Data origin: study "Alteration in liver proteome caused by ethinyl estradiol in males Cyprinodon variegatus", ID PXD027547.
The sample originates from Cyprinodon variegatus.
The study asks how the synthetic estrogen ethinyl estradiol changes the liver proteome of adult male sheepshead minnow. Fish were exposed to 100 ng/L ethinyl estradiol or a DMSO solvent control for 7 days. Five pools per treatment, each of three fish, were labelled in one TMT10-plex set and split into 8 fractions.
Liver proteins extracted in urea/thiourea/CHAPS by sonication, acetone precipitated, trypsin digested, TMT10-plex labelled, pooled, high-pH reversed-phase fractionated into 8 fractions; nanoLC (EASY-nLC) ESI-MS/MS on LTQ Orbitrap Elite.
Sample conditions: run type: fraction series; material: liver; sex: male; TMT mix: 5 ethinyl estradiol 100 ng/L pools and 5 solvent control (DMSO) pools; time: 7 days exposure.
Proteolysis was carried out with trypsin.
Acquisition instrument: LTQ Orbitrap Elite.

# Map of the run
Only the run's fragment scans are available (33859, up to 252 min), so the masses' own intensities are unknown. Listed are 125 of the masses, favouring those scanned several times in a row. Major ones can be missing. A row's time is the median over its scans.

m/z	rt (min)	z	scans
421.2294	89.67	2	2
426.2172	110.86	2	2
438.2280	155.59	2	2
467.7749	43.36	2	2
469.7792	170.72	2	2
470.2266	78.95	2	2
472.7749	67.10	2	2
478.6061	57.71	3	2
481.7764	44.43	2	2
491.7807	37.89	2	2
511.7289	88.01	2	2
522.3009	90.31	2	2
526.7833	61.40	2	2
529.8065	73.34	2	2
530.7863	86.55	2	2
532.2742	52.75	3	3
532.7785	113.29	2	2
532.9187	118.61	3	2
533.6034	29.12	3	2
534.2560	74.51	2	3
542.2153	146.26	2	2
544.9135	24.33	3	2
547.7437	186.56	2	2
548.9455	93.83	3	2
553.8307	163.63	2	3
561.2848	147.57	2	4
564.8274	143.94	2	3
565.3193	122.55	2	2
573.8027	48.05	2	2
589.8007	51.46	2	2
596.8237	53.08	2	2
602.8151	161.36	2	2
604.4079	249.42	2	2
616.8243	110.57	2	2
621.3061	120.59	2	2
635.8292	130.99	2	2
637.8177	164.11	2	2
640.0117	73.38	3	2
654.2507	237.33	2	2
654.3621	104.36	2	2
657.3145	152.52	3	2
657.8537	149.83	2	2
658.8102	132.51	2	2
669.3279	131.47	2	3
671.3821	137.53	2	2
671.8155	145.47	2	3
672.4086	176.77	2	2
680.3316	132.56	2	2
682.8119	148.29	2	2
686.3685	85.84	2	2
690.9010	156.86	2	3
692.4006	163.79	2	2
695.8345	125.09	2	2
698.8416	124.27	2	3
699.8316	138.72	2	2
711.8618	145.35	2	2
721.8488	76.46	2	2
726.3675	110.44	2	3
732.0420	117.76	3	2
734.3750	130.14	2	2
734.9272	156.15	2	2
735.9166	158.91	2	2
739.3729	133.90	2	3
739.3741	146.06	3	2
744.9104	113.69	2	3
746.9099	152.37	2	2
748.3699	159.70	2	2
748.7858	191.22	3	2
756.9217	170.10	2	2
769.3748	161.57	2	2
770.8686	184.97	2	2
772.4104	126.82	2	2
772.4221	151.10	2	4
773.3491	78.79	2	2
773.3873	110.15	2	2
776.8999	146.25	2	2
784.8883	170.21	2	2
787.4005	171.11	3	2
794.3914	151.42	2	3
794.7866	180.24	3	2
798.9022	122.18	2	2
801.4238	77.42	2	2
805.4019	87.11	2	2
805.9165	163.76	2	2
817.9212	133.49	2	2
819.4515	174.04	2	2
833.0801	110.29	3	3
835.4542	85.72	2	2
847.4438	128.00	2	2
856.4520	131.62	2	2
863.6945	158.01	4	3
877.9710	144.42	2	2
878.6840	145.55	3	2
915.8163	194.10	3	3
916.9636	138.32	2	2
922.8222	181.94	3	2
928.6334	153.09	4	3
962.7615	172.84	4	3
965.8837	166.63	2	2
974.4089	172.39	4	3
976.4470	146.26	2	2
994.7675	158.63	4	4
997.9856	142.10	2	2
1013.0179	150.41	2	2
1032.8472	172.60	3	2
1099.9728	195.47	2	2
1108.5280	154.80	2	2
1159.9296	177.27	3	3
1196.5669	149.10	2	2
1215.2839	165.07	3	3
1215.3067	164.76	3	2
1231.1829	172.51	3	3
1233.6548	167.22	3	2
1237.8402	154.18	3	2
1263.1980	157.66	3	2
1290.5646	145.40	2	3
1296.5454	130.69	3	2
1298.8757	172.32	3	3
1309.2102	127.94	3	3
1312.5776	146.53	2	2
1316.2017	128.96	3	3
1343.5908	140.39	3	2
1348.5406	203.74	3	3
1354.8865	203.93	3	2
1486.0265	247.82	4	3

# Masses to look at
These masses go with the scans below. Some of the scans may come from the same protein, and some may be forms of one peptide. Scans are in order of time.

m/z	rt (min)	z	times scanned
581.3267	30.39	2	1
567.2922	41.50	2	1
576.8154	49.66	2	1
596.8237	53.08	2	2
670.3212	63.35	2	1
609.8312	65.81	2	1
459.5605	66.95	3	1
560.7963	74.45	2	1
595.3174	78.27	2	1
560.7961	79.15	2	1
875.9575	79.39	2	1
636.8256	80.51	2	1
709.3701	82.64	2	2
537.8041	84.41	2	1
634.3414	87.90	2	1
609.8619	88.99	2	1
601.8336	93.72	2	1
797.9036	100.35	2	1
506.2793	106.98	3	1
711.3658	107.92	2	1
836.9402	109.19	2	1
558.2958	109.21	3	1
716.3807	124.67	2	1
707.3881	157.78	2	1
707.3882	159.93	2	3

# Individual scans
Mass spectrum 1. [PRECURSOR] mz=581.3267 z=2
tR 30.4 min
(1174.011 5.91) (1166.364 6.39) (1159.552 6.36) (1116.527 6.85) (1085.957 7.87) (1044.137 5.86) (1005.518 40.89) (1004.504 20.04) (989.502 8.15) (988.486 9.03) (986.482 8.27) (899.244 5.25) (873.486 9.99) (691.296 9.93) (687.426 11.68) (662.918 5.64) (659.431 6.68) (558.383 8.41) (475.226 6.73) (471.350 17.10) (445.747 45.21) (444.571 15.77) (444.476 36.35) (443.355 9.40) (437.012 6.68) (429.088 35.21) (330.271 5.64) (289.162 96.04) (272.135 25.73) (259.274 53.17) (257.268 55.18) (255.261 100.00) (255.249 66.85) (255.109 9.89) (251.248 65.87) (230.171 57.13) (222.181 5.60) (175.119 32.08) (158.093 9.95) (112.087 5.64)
Assignment: K[TMT6plex]LSEADNR
Reliability: 70%
Not ruled out: [TMT6plex]-KLSEADNR (confidence 5%)
The site of the modification is ambiguous.
Protein: Translocon-associated protein subunit gamma (A0A3Q2CVX4), if the peptide is right
Peak annotations (best match): 112.09: immonium R-NH3 | 158.09: y1-NH3 | 175.12: y1 | 230.17: tag ion | 272.14: y2-NH3 | 289.16: y2 | 330.27: a1 | 443.36: a2 | 471.35: b2 | 475.23: y4 | 558.38: b3 | 659.43: a4 | 687.43: b4 | 691.30: y6 | 873.49: b6

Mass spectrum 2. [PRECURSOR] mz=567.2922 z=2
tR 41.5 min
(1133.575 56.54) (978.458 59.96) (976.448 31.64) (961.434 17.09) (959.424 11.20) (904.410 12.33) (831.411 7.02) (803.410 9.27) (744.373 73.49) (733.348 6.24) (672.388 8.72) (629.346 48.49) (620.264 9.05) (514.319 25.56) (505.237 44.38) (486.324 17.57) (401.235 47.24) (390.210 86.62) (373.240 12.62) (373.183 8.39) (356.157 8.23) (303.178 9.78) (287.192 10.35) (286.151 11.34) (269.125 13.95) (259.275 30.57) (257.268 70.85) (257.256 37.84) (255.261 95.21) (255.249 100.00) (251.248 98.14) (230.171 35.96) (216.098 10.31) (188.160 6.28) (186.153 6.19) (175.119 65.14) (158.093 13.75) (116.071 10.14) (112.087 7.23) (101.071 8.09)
Assignment: [TMT6plex]-GNLDDSQR
Reliability: 99%
Not ruled out: none in contention
Protein: 3-hydroxybutyrate dehydrogenase, type 1 (A0A3Q2ECZ2)
Peak annotations: 101.07: immonium Q | 112.09: immonium R-NH3 | 158.09: y1-NH3 | 175.12: y1 | 230.17: tag ion | 286.15: y2-NH3 | 287.19: b1 | 303.18: y2 | 373.18: y3-NH3 | 373.24: a2 | 390.21: y3 | 401.24: b2 | 486.32: a3 | 505.24: y4 | 514.32: b3 | 620.26: y5 | 629.35: b4 | 733.35: y6 | 744.37: b5 | 803.41: a6 | 831.41: b6 | 1133.58: prec

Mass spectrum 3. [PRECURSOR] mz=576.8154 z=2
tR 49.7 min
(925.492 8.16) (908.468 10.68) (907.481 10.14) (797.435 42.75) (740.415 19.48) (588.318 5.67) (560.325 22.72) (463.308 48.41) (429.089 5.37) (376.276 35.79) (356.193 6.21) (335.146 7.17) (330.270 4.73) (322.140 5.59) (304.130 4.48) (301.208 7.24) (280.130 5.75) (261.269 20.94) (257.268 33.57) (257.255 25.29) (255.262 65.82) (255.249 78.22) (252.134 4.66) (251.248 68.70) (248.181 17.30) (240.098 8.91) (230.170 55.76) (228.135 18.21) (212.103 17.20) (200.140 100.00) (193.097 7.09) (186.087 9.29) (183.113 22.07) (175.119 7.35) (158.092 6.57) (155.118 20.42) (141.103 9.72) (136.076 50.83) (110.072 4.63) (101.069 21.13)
Assignment: NLQGYNSK[TMT6plex]
Reliability: 99%
Not ruled out: none in contention
Protein: Glutathione S-transferase rho (A0A3Q2E7J5)
Peak annotations: 136.08: immonium Y | 158.09: internal QG-CO | 186.09: internal QG | 200.14: a2 | 228.14: b2 | 230.17: tag ion | 356.19: b3 | 376.28: y1 | 463.31: y2 | 560.33: y3-NH3 | 740.42: y4 | 797.44: y5 | 907.48: y6-H2O | 908.47: y6-NH3 | 925.49: y6

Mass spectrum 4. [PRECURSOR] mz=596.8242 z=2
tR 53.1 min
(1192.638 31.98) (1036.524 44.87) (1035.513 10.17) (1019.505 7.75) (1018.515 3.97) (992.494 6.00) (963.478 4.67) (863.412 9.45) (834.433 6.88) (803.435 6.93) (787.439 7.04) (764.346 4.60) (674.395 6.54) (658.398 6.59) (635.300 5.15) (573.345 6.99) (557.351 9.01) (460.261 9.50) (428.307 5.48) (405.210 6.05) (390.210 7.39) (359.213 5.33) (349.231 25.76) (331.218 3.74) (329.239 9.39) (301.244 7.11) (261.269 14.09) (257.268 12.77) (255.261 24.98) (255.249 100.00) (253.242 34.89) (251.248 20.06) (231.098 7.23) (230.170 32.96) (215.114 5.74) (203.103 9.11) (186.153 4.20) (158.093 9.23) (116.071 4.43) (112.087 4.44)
Assignment: [TMT6plex]-ETITESAGR
Reliability: 90%
Not ruled out: none in contention
Protein: Calcium load-activated calcium channel (A0A3Q2E3I3)
Peak annotations: 112.09: immonium R-NH3 | 158.09: y1-NH3 | 215.11: y2-NH3 | 230.17: tag ion | 331.22: a1 | 359.21: b1 | 390.21: y4 | 460.26: b2 | 573.35: b3 | 674.40: b4 | 803.44: b5 | 834.43: y8 | 1192.64: prec

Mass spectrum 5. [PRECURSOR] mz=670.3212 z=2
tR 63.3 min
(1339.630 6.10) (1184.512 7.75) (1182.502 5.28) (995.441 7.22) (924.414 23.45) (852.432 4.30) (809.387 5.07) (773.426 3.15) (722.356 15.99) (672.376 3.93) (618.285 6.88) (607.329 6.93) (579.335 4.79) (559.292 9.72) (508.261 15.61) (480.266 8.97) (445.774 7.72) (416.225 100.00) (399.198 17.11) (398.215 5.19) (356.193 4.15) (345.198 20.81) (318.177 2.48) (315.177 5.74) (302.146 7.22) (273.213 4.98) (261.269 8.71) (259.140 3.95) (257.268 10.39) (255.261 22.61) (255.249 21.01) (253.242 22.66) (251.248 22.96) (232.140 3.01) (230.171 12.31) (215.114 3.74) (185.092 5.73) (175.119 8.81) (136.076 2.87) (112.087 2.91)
Assignment: [TMT6plex]-DYVDSDPSGR
Reliability: 99%
Not ruled out: none in contention
Protein: Scinderin like b (A0A3Q2DR80)
Peak annotations: 112.09: immonium R-NH3 | 136.08: immonium Y | 175.12: y1 | 185.09: internal PS | 215.11: y2-NH3 | 230.17: tag ion | 232.14: y2 | 302.15: y3-NH3 | 345.20: b1 | 398.22: y4-H2O | 399.20: y4-NH3 | 416.23: y4 | 480.27: a2 | 508.26: b2 | 579.34: a3 | 607.33: b3 | 618.29: y6 | 722.36: b4 | 809.39: b5 | 924.41: b6 | 995.44: y9 | 1339.63: prec

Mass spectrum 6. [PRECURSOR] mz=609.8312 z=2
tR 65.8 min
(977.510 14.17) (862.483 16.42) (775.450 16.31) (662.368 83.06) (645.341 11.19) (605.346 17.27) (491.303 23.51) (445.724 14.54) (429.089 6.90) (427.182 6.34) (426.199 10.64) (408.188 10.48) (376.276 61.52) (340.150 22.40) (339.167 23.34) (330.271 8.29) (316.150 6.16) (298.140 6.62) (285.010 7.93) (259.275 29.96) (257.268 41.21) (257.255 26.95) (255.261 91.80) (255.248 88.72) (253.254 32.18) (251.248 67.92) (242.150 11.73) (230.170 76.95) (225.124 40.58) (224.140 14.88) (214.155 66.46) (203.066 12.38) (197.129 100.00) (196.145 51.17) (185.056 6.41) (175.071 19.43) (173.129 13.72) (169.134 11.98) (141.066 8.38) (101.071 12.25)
Assignment: QLDSLGNDK[TMT6plex]
Reliability: 99%
Not ruled out: none in contention
Protein: Keratin 8 (A0A3Q2DAH1) (or a close relative)
Peak annotations: 101.07: a1 | 214.16: a2 | 224.14: b2-H2O | 225.12: b2-NH3 | 230.17: tag ion | 242.15: b2 | 298.14: internal LDS-H2O | 316.15: internal LDS | 339.17: b3-H2O | 340.15: b3-NH3 | 376.28: y1 | 426.20: b4-H2O | 427.18: b4-NH3 | 491.30: y2 | 605.35: y3 | 645.34: y4-NH3 | 662.37: y4 | 775.45: y5 | 862.48: y6 | 977.51: y7

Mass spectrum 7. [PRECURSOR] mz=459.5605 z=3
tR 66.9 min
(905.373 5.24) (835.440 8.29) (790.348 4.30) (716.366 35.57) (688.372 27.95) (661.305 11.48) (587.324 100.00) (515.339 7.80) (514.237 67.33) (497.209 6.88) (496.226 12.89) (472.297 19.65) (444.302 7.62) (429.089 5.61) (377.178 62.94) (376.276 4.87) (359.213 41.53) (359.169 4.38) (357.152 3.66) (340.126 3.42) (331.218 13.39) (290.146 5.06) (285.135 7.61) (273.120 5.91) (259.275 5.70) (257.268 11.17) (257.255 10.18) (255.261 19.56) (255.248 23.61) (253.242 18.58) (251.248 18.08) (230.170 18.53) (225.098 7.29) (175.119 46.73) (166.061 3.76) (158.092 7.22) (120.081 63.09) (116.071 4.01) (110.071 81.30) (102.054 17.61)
Assignment: [TMT6plex]-ELDEFHSDR
Reliability: 99%
Not ruled out: none in contention
Protein: 3-hydroxybutyrate dehydrogenase, type 1 (A0A3Q2ECZ2)
Peak annotations: 102.05: immonium E | 110.07: immonium H | 120.08: immonium F | 158.09: y1-NH3 | 175.12: y1 | 225.10: internal HS | 230.17: tag ion | 273.12: y2-NH3 | 285.14: internal FH | 290.15: y2 | 331.22: a1 | 340.13: internal HSD | 359.17: y3-H2O | 359.21: b1 | 377.18: y3 | 444.30: a2 | 472.30: b2 | 496.23: y4-H2O | 497.21: y4-NH3 | 514.24: y4 | 587.32: b3 | 661.31: y5 | 688.37: a4 | 716.37: b4 | 790.35: y6 | 905.37: y7

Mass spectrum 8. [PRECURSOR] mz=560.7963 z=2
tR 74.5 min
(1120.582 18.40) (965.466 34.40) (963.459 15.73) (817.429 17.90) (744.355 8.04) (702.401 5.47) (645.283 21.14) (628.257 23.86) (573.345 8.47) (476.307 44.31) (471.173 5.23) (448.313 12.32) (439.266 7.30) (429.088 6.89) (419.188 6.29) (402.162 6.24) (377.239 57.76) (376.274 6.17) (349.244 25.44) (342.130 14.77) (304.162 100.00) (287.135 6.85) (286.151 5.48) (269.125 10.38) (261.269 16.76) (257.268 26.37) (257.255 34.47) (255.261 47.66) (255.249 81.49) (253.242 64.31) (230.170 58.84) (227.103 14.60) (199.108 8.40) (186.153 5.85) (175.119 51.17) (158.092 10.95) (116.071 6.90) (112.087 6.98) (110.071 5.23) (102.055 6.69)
Assignment: [TMT6plex]-FVPEN[Deamidated]ER
Reliability: 99%
Not ruled out: none in contention
Protein: Glutathione S-transferase rho (A0A3Q2E7J5)
Peak annotations: 102.06: immonium E | 112.09: immonium R-NH3 | 158.09: y1-NH3 | 175.12: y1 | 199.11: internal PE-CO | 227.10: internal PE | 230.17: tag ion | 286.15: y2-H2O | 287.14: y2-NH3 | 304.16: y2 | 342.13: internal PEN[Deamidated] | 349.24: a1 | 377.24: b1 | 402.16: y3-NH3 | 419.19: y3 | 448.31: a2 | 471.17: internal PEN[Deamidated]E | 476.31: b2 | 628.26: y5-NH3 | 645.28: y5 | 702.40: b4 | 744.36: y6 | 817.43: b5 | 1120.58: prec

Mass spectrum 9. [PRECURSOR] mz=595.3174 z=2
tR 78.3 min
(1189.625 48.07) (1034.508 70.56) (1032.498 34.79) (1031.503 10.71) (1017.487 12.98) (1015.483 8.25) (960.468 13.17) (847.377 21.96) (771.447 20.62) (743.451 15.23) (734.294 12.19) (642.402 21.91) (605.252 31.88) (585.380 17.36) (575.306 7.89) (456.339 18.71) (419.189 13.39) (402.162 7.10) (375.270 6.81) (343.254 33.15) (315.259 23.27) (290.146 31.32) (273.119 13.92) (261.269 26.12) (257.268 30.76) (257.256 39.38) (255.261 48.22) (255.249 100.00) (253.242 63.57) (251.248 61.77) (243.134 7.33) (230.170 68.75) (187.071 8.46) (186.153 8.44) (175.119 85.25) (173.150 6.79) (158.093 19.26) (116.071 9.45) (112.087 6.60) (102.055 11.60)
Assignment: [TMT6plex]-LLEGEEDR
Reliability: 99%
Not ruled out: none in contention
Protein: Keratin 8 (A0A3Q2DAH1) (or a close relative)
Peak annotations: 102.06: immonium E | 112.09: immonium R-NH3 | 158.09: y1-NH3 | 175.12: y1 | 230.17: tag ion | 273.12: y2-NH3 | 290.15: y2 | 315.26: a1 | 343.25: b1 | 402.16: y3-NH3 | 419.19: y3 | 456.34: b2 | 585.38: b3 | 605.25: y5 | 642.40: b4 | 734.29: y6 | 743.45: a5 | 771.45: b5 | 847.38: y7 | 1189.63: prec

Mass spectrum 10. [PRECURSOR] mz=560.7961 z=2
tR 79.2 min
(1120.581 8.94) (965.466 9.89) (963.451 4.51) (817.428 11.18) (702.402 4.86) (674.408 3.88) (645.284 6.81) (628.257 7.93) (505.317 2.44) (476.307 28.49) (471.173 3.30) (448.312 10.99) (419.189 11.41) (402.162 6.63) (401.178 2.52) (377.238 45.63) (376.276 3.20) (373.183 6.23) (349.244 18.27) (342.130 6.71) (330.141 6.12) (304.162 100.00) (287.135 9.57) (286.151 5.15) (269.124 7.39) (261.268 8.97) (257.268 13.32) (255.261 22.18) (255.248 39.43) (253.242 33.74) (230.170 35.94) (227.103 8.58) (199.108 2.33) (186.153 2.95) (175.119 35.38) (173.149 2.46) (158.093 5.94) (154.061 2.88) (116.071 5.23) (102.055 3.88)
Same precursor as scan 8, but 5 min later. Shared peaks include scan 8's b1, b2, b4, b5, y1, y2, y3 and y5.
Assignment: [TMT6plex]-FVPEN[Deamidated]ER
Reliability: 99%
Not ruled out: none in contention
Protein: Glutathione S-transferase rho (A0A3Q2E7J5)
Peak annotations: 102.06: immonium E | 158.09: y1-NH3 | 175.12: y1 | 199.11: internal PE-CO | 227.10: internal PE | 230.17: tag ion | 286.15: y2-H2O | 287.14: y2-NH3 | 304.16: y2 | 342.13: internal PEN[Deamidated] | 349.24: a1 | 377.24: b1 | 401.18: y3-H2O | 402.16: y3-NH3 | 419.19: y3 | 448.31: a2 | 471.17: internal PEN[Deamidated]E | 476.31: b2 | 628.26: y5-NH3 | 645.28: y5 | 674.41: a4 | 702.40: b4 | 817.43: b5 | 1120.58: prec

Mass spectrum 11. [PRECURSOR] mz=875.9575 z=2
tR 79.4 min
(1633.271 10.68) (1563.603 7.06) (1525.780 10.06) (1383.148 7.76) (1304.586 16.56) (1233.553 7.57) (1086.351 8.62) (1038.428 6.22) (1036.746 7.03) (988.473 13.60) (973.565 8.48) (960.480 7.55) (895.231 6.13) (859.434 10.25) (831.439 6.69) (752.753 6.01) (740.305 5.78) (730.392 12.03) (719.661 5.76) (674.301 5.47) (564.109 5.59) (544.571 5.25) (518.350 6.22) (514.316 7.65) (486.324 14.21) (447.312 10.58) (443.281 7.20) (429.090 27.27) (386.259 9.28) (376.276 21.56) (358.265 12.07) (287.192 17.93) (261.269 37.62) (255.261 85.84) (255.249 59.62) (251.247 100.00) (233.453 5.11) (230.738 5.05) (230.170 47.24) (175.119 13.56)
Assignment: [TMT6plex]-GVGASEEEMNAAK[TMT6plex]
Reliability: 99%
Not ruled out: none in contention
Protein: Scinderin like b (A0A3Q2DR80)
Peak annotations: 230.17: tag ion | 287.19: b1 | 358.27: a2 | 376.28: y1 | 386.26: b2 | 443.28: b3 | 447.31: y2 | 486.32: a4 | 514.32: b4 | 518.35: y3 | 730.39: b6 | 831.44: a7 | 859.43: b7 | 960.48: a8 | 988.47: b8 | 1233.55: b10 | 1304.59: b11

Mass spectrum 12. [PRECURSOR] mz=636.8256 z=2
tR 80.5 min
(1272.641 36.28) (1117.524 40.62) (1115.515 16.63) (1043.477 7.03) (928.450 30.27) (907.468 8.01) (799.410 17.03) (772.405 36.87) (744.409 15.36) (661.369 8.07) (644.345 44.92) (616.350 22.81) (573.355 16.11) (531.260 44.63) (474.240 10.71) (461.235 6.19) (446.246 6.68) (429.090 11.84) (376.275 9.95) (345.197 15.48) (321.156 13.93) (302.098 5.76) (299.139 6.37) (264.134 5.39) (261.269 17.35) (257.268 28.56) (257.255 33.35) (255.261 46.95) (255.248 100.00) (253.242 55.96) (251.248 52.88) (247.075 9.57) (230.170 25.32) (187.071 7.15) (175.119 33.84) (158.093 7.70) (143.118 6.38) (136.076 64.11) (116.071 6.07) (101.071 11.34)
Assignment: [TMT6plex]-DEGLQYYR
Reliability: 99%
Not ruled out: none in contention
Protein: Pyruvate dehydrogenase E1 component subunit alpha (A0A3Q2EC07)
Peak annotations: 101.07: immonium Q | 136.08: immonium Y | 158.09: y1-NH3 | 175.12: y1 | 230.17: tag ion | 321.16: y2-NH3 | 345.20: b1 | 446.25: a2 | 474.24: b2 | 531.26: b3 | 616.35: a4 | 644.35: b4 | 744.41: a5 | 772.41: b5 | 799.41: y6 | 928.45: y7 | 1272.64: prec

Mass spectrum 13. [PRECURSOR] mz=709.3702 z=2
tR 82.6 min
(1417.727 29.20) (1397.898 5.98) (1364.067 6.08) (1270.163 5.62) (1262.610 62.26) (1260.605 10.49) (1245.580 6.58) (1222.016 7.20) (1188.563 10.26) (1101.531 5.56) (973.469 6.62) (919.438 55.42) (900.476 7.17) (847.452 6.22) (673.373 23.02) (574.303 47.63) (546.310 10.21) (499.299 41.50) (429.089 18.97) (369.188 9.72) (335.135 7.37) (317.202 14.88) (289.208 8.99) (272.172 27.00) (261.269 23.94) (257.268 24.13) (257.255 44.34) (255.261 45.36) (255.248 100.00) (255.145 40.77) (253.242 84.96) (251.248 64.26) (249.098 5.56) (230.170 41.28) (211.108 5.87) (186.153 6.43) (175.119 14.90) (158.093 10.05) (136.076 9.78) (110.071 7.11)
Assignment: [TMT6plex]-SQEVMDINPR
Reliability: 99%
Not ruled out: none in contention
Protein: a variant or close relative of Glutathione S-transferase rho (A0A3Q2E7J5)
Peak annotations: 158.09: y1-NH3 | 175.12: y1 | 230.17: tag ion | 255.15: y2-NH3 | 272.17: y2 | 289.21: a1 | 317.20: b1 | 369.19: y3-NH3 | 499.30: y4 | 546.31: a3 | 574.30: b3 | 673.37: b4 | 919.44: b6 | 973.47: y8 | 1101.53: y9 | 1417.73: prec

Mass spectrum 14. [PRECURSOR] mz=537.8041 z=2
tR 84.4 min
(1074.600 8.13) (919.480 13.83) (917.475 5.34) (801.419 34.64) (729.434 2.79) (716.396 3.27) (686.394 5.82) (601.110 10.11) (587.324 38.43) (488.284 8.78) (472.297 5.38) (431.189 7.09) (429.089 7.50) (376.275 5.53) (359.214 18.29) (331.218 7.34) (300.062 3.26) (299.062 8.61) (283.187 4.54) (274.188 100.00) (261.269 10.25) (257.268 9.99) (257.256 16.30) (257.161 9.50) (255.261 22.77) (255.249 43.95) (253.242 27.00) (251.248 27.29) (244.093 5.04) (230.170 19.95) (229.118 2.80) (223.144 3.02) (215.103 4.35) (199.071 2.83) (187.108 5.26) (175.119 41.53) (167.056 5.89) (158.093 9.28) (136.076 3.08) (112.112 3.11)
Assignment: [TMT6plex]-EIDVDVR
Reliability: 85%
Not ruled out: none in contention
Protein: Pyruvate dehydrogenase E1 component subunit alpha (A0A3Q2EC07)
Peak annotations: 158.09: y1-NH3 | 175.12: y1 | 187.11: internal DV-CO | 215.10: internal DV | 229.12: internal ID | 230.17: tag ion | 257.16: y2-NH3 | 274.19: y2 | 331.22: a1 | 359.21: b1 | 472.30: b2 | 488.28: y4 | 587.32: b3 | 686.39: b4 | 716.40: y6 | 801.42: b5 | 1074.60: prec

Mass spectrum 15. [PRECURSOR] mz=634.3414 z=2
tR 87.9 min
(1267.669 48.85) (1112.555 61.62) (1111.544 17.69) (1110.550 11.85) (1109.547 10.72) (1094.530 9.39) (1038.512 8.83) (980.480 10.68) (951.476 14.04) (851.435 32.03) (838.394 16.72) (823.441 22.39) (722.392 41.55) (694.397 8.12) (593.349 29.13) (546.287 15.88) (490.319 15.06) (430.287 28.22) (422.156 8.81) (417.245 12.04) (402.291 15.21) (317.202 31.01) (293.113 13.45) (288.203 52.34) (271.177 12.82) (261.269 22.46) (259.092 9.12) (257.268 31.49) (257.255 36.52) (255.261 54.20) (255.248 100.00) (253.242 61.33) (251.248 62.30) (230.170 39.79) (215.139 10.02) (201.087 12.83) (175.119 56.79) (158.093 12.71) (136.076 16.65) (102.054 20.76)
Assignment: [TMT6plex]-SIYEEELR
Reliability: 99%
Not ruled out: none in contention
Protein: Keratin 8 (A0A3Q2DAH1) (or a close relative)
Peak annotations: 102.05: immonium E | 136.08: immonium Y | 158.09: y1-NH3 | 175.12: y1 | 230.17: tag ion | 271.18: y2-NH3 | 288.20: y2 | 317.20: b1 | 402.29: a2 | 417.25: y3 | 422.16: internal YEE | 430.29: b2 | 546.29: y4 | 593.35: b3 | 694.40: a4 | 722.39: b4 | 823.44: a5 | 838.39: y6 | 851.44: b5 | 951.48: y7 | 980.48: b6 | 1267.67: prec

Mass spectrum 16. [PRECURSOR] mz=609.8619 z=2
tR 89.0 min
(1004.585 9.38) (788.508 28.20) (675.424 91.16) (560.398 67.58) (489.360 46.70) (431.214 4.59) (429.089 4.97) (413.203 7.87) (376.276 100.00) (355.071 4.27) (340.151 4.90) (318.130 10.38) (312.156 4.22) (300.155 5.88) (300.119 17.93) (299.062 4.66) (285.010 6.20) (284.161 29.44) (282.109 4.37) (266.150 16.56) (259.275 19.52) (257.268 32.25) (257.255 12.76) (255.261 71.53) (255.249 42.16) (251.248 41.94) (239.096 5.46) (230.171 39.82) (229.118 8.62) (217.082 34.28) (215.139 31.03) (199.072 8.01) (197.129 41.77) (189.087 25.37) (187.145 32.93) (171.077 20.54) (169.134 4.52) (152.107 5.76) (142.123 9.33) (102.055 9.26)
Assignment: LTSEIDAIK[TMT6plex]
Reliability: 99%
Not ruled out: none in contention
Protein: Keratin 8 (A0A3Q2DAH1) (or a close relative)
Peak annotations: 102.06: immonium E | 171.08: internal TS-H2O | 187.15: a2 | 189.09: internal TS | 197.13: b2-H2O | 199.07: internal SE-H2O | 215.14: b2 | 217.08: internal SE | 229.12: internal ID | 230.17: tag ion | 284.16: b3-H2O | 300.12: internal TSE-H2O | 300.16: internal IDA | 318.13: internal TSE | 376.28: y1 | 413.20: b4-H2O | 431.21: b4 | 489.36: y2 | 560.40: y3 | 675.42: y4 | 788.51: y5 | 1004.59: y7

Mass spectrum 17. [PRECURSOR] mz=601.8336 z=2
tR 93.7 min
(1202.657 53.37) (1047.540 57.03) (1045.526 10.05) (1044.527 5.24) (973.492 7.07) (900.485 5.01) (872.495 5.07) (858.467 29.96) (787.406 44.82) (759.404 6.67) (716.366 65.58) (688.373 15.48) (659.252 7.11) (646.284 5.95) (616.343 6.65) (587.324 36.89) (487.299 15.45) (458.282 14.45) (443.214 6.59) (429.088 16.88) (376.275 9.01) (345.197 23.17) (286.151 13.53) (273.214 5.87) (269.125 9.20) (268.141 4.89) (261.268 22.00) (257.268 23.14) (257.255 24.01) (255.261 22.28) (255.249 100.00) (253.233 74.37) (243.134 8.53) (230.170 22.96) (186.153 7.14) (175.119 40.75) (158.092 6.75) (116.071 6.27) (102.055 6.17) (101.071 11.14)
Assignment: [TMT6plex]-DLEEALQR
Reliability: 99%
Not ruled out: none in contention
Protein: Keratin 8 (A0A3Q2DAH1) (or a close relative)
Peak annotations: 101.07: immonium Q | 102.06: immonium E | 158.09: y1-NH3 | 175.12: y1 | 230.17: tag ion | 286.15: y2-NH3 | 345.20: b1 | 443.21: internal LEEA | 458.28: b2 | 487.30: y4 | 587.32: b3 | 616.34: y5 | 688.37: a4 | 716.37: b4 | 759.40: a5 | 787.41: b5 | 858.47: y7 | 872.50: a6 | 900.49: b6 | 1202.66: prec

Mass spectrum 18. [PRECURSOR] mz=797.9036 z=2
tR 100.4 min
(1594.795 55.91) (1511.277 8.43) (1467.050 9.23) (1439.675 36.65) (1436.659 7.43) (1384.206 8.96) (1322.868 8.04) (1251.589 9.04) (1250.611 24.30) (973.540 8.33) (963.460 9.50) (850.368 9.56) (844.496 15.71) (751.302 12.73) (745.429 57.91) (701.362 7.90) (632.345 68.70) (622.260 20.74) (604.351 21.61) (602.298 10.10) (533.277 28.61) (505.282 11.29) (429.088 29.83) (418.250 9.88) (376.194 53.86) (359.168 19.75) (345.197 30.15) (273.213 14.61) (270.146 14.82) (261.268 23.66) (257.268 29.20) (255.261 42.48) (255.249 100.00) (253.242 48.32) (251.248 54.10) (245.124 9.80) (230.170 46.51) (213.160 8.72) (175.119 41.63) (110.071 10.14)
Assignment: [TMT6plex]-DTSVIVEMDNSR
Reliability: 99%
Not ruled out: none in contention
Protein: Keratin 8 (A0A3Q2DAH1) (or a close relative)
Peak annotations: 175.12: y1 | 213.16: internal VI | 230.17: tag ion | 245.12: y2-NH3 | 345.20: b1 | 359.17: y3-NH3 | 376.19: y3 | 418.25: a2 | 505.28: a3 | 533.28: b3 | 604.35: a4 | 622.26: y5 | 632.35: b4 | 745.43: b5 | 751.30: y6 | 844.50: b6 | 850.37: y7 | 963.46: y8 | 973.54: b7 | 1250.61: y11 | 1594.80: prec

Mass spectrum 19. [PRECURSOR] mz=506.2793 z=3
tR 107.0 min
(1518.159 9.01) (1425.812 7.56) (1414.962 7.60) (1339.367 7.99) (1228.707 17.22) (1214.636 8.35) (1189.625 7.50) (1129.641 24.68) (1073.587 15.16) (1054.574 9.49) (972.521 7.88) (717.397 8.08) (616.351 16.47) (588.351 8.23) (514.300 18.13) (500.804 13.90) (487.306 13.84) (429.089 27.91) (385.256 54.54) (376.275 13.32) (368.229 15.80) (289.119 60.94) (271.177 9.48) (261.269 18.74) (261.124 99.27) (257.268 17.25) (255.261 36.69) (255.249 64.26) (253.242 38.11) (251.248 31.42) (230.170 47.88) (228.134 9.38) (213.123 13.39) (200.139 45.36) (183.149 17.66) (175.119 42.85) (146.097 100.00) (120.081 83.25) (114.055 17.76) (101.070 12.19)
Assignment: unassigned

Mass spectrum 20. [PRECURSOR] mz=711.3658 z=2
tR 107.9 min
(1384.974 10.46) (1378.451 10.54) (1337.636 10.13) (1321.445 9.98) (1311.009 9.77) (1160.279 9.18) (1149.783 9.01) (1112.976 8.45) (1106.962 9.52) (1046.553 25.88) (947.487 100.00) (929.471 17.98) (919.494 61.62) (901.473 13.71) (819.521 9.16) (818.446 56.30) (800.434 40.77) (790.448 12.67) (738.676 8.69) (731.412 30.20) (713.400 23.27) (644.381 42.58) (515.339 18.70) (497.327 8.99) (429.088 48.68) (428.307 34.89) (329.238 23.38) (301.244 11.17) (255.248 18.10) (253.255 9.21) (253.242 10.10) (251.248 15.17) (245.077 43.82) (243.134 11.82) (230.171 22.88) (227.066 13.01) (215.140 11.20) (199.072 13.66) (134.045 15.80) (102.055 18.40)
Assignment: [TMT6plex]-VVSESSEVIED
Reliability: 99%
Not ruled out: none in contention
Protein: Keratin 8 (A0A3Q2DAH1) (or a close relative)
Peak annotations: 102.06: immonium E | 134.05: y1 | 215.14: internal IE-CO | 230.17: tag ion | 243.13: internal IE | 245.08: y2-H2O | 301.24: a1 | 329.24: b1 | 428.31: b2 | 497.33: b3-H2O | 515.34: b3 | 644.38: b4 | 713.40: b5-H2O | 731.41: b5 | 790.45: a6 | 800.43: b6-H2O | 818.45: b6 | 919.49: a7 | 929.47: b7-H2O | 947.49: b7 | 1046.55: b8

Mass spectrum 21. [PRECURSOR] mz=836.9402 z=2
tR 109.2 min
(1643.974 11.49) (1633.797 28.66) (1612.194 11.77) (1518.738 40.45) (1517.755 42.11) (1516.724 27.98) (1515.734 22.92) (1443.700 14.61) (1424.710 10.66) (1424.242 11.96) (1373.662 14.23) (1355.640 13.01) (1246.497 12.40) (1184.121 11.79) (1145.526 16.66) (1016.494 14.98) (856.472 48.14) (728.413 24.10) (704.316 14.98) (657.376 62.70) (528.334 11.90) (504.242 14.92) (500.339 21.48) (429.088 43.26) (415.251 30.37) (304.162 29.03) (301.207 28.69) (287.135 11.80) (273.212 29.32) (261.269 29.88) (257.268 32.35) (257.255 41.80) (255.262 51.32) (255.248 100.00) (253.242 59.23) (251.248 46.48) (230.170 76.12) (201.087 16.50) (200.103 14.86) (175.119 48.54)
Assignment: [TMT6plex]-ANLEAQIAEAEER
Reliability: 99%
Not ruled out: none in contention
Protein: Keratin 8 (A0A3Q2DAH1) (or a close relative)
Peak annotations: 175.12: y1 | 230.17: tag ion | 273.21: a1 | 287.14: y2-NH3 | 301.21: b1 | 304.16: y2 | 415.25: b2 | 500.34: a3 | 504.24: y4 | 528.33: b3 | 657.38: b4 | 704.32: y6 | 728.41: b5 | 856.47: b6 | 1016.49: y9 | 1145.53: y10 | 1355.64: y12-NH3

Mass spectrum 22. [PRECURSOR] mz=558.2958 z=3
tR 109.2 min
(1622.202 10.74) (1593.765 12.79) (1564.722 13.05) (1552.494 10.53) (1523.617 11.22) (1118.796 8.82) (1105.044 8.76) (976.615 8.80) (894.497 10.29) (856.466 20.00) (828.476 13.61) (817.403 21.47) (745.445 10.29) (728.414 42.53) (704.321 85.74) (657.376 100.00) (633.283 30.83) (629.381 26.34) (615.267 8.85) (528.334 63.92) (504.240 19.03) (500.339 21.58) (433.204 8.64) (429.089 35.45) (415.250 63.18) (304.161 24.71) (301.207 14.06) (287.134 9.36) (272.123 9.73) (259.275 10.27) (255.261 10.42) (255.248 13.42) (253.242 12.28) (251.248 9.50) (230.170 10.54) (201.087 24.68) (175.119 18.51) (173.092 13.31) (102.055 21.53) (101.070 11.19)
Same neutral mass as scan 21, in a different charge state and at about the same time. Recurring here: that scan's b3, b4, b5, b6, y1, y2, y4 and y6.
Assignment: [TMT6plex]-ANLEAQIAEAEER
Reliability: 99%
Not ruled out: none in contention
Protein: Keratin 8 (A0A3Q2DAH1) (or a close relative)
Peak annotations: 101.07: immonium Q | 102.06: immonium E | 173.09: internal EA-CO | 175.12: y1 | 201.09: internal EA | 230.17: tag ion | 272.12: internal AEA | 287.13: y2-NH3 | 301.21: b1 | 304.16: y2 | 415.25: b2 | 433.20: y3 | 500.34: a3 | 504.24: y4 | 528.33: b3 | 615.27: y5-H2O | 629.38: a4 | 633.28: y5 | 657.38: b4 | 704.32: y6 | 728.41: b5 | 817.40: y7 | 828.48: a6 | 856.47: b6

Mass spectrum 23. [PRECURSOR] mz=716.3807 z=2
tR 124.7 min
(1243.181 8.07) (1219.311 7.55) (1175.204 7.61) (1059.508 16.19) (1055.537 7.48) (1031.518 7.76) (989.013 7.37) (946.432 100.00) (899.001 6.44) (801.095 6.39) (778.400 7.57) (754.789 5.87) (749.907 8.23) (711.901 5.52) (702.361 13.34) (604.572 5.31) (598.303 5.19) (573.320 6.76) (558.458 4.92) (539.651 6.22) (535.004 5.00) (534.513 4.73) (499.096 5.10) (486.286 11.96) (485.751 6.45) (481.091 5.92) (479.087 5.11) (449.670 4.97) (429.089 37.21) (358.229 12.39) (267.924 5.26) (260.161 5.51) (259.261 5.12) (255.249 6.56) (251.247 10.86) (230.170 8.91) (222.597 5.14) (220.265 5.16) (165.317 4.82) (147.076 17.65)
Assignment: [TMT6plex]-QQSEEDLLLQ
Reliability: 99%
Not ruled out: none in contention
Protein: Translocon-associated protein subunit gamma (A0A3Q2CVX4)
Peak annotations: 147.08: y1 | 230.17: tag ion | 260.16: y2 | 358.23: b1 | 486.29: b2 | 573.32: b3 | 702.36: b4 | 946.43: b6 | 1031.52: a7 | 1059.51: b7

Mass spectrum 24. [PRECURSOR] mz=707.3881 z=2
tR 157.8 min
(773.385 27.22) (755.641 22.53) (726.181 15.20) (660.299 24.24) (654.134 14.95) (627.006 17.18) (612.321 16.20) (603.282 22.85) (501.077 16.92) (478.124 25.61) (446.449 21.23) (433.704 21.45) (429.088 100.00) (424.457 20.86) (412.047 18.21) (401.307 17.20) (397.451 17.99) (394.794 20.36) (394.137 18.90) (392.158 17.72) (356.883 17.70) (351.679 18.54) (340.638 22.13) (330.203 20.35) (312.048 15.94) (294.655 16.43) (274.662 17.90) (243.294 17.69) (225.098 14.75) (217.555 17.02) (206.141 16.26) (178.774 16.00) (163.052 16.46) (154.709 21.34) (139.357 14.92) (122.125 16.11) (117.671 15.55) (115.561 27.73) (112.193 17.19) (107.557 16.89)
Assignment: [TMT6plex]-EDEGITLPPTL
Reliability: 90%
Not ruled out: none in contention
Protein: Saxitoxin and tetrodotoxin-binding protein 2-like (A0A3Q2C8W8)
Peak annotations: 330.20: y3 | 603.28: b3 | 660.30: b4 | 773.39: b5

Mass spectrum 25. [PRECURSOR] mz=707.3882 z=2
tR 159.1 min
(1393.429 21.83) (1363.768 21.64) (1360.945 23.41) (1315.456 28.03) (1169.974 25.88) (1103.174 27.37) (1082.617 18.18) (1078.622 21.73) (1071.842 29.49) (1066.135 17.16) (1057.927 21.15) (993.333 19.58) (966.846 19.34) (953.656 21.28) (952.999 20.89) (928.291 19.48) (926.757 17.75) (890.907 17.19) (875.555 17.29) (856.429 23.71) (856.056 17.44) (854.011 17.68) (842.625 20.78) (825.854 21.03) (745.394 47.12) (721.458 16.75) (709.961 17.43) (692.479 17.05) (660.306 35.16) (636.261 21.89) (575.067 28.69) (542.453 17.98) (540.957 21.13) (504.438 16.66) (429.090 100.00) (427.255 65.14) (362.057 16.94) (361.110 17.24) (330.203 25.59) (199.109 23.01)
Assignment: [TMT6plex]-EDEGITLPPTL
Reliability: 90%
Not ruled out: none in contention
Protein: Saxitoxin and tetrodotoxin-binding protein 2-like (A0A3Q2C8W8)
Peak annotations: 330.20: y3 | 427.26: y4 | 660.31: b4 | 856.43: b6-H2O

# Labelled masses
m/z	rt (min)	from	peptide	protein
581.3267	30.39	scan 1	K[TMT6plex]LSEADNR (uncertain)	Translocon-associated protein subunit gamma (A0A3Q2CVX4), if the peptide is right
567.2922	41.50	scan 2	[TMT6plex]-GNLDDSQR	3-hydroxybutyrate dehydrogenase, type 1 (A0A3Q2ECZ2)
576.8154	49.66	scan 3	NLQGYNSK[TMT6plex]	Glutathione S-transferase rho (A0A3Q2E7J5)
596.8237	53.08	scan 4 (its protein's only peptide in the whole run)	[TMT6plex]-ETITESAGR	Calcium load-activated calcium channel (A0A3Q2E3I3) (rests on one peptide)
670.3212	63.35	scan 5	[TMT6plex]-DYVDSDPSGR	Scinderin like b (A0A3Q2DR80)
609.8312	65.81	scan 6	QLDSLGNDK[TMT6plex]	Keratin 8 (A0A3Q2DAH1) (or a close relative)
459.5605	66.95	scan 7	[TMT6plex]-ELDEFHSDR	3-hydroxybutyrate dehydrogenase, type 1 (A0A3Q2ECZ2)
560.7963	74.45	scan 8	[TMT6plex]-FVPEN[Deamidated]ER	Glutathione S-transferase rho (A0A3Q2E7J5)
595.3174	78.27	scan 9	[TMT6plex]-LLEGEEDR	Keratin 8 (A0A3Q2DAH1) (or a close relative)
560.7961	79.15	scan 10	[TMT6plex]-FVPEN[Deamidated]ER	Glutathione S-transferase rho (A0A3Q2E7J5)
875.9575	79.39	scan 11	[TMT6plex]-GVGASEEEMNAAK[TMT6plex]	Scinderin like b (A0A3Q2DR80)
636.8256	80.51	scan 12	[TMT6plex]-DEGLQYYR	Pyruvate dehydrogenase E1 component subunit alpha (A0A3Q2EC07)
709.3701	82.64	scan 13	[TMT6plex]-SQEVMDINPR	a variant or close relative of Glutathione S-transferase rho (A0A3Q2E7J5)
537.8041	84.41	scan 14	[TMT6plex]-EIDVDVR	Pyruvate dehydrogenase E1 component subunit alpha (A0A3Q2EC07)
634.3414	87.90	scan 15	[TMT6plex]-SIYEEELR	Keratin 8 (A0A3Q2DAH1) (or a close relative)
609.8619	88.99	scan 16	LTSEIDAIK[TMT6plex]	Keratin 8 (A0A3Q2DAH1) (or a close relative)
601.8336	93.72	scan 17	[TMT6plex]-DLEEALQR	Keratin 8 (A0A3Q2DAH1) (or a close relative)
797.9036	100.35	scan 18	[TMT6plex]-DTSVIVEMDNSR	Keratin 8 (A0A3Q2DAH1) (or a close relative)
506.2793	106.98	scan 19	unlabelled	-
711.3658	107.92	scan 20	[TMT6plex]-VVSESSEVIED	Keratin 8 (A0A3Q2DAH1) (or a close relative)
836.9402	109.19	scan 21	[TMT6plex]-ANLEAQIAEAEER	Keratin 8 (A0A3Q2DAH1) (or a close relative)
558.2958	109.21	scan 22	[TMT6plex]-ANLEAQIAEAEER	Keratin 8 (A0A3Q2DAH1) (or a close relative)
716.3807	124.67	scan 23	[TMT6plex]-QQSEEDLLLQ	Translocon-associated protein subunit gamma (A0A3Q2CVX4)
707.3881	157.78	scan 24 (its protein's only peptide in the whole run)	[TMT6plex]-EDEGITLPPTL	Saxitoxin and tetrodotoxin-binding protein 2-like (A0A3Q2C8W8) (rests on one peptide)
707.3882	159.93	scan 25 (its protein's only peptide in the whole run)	[TMT6plex]-EDEGITLPPTL	Saxitoxin and tetrodotoxin-binding protein 2-like (A0A3Q2C8W8) (rests on one peptide)

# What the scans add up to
- Scans 2 and 7: 2 peptides of 3-hydroxybutyrate dehydrogenase, type 1 (A0A3Q2ECZ2). These scans cover residues 117-125 and 148-155 of its 361 residues.
- Scans 3, 8, 10 and 13: 3 peptides of Glutathione S-transferase rho (A0A3Q2E7J5) or of its close relatives.
- Scans 5 and 11: 2 peptides of Scinderin like b (A0A3Q2DR80). These scans cover residues 535-547 and 620-629 of its 670 residues.
- Scans 6, 9, 15, 16, 17, 18, 20, 21 and 22: 8 peptides of Keratin 8 (A0A3Q2DAH1). These scans cover residues 175-183, 251-258, 266-277, 342-350, 354-366, 380-387, 419-426 and 511-521 of its 521 residues.
- Scans 12 and 14: 2 peptides of Pyruvate dehydrogenase E1 component subunit alpha (A0A3Q2EC07). These scans cover residues 59-66 and 337-343 of its 394 residues.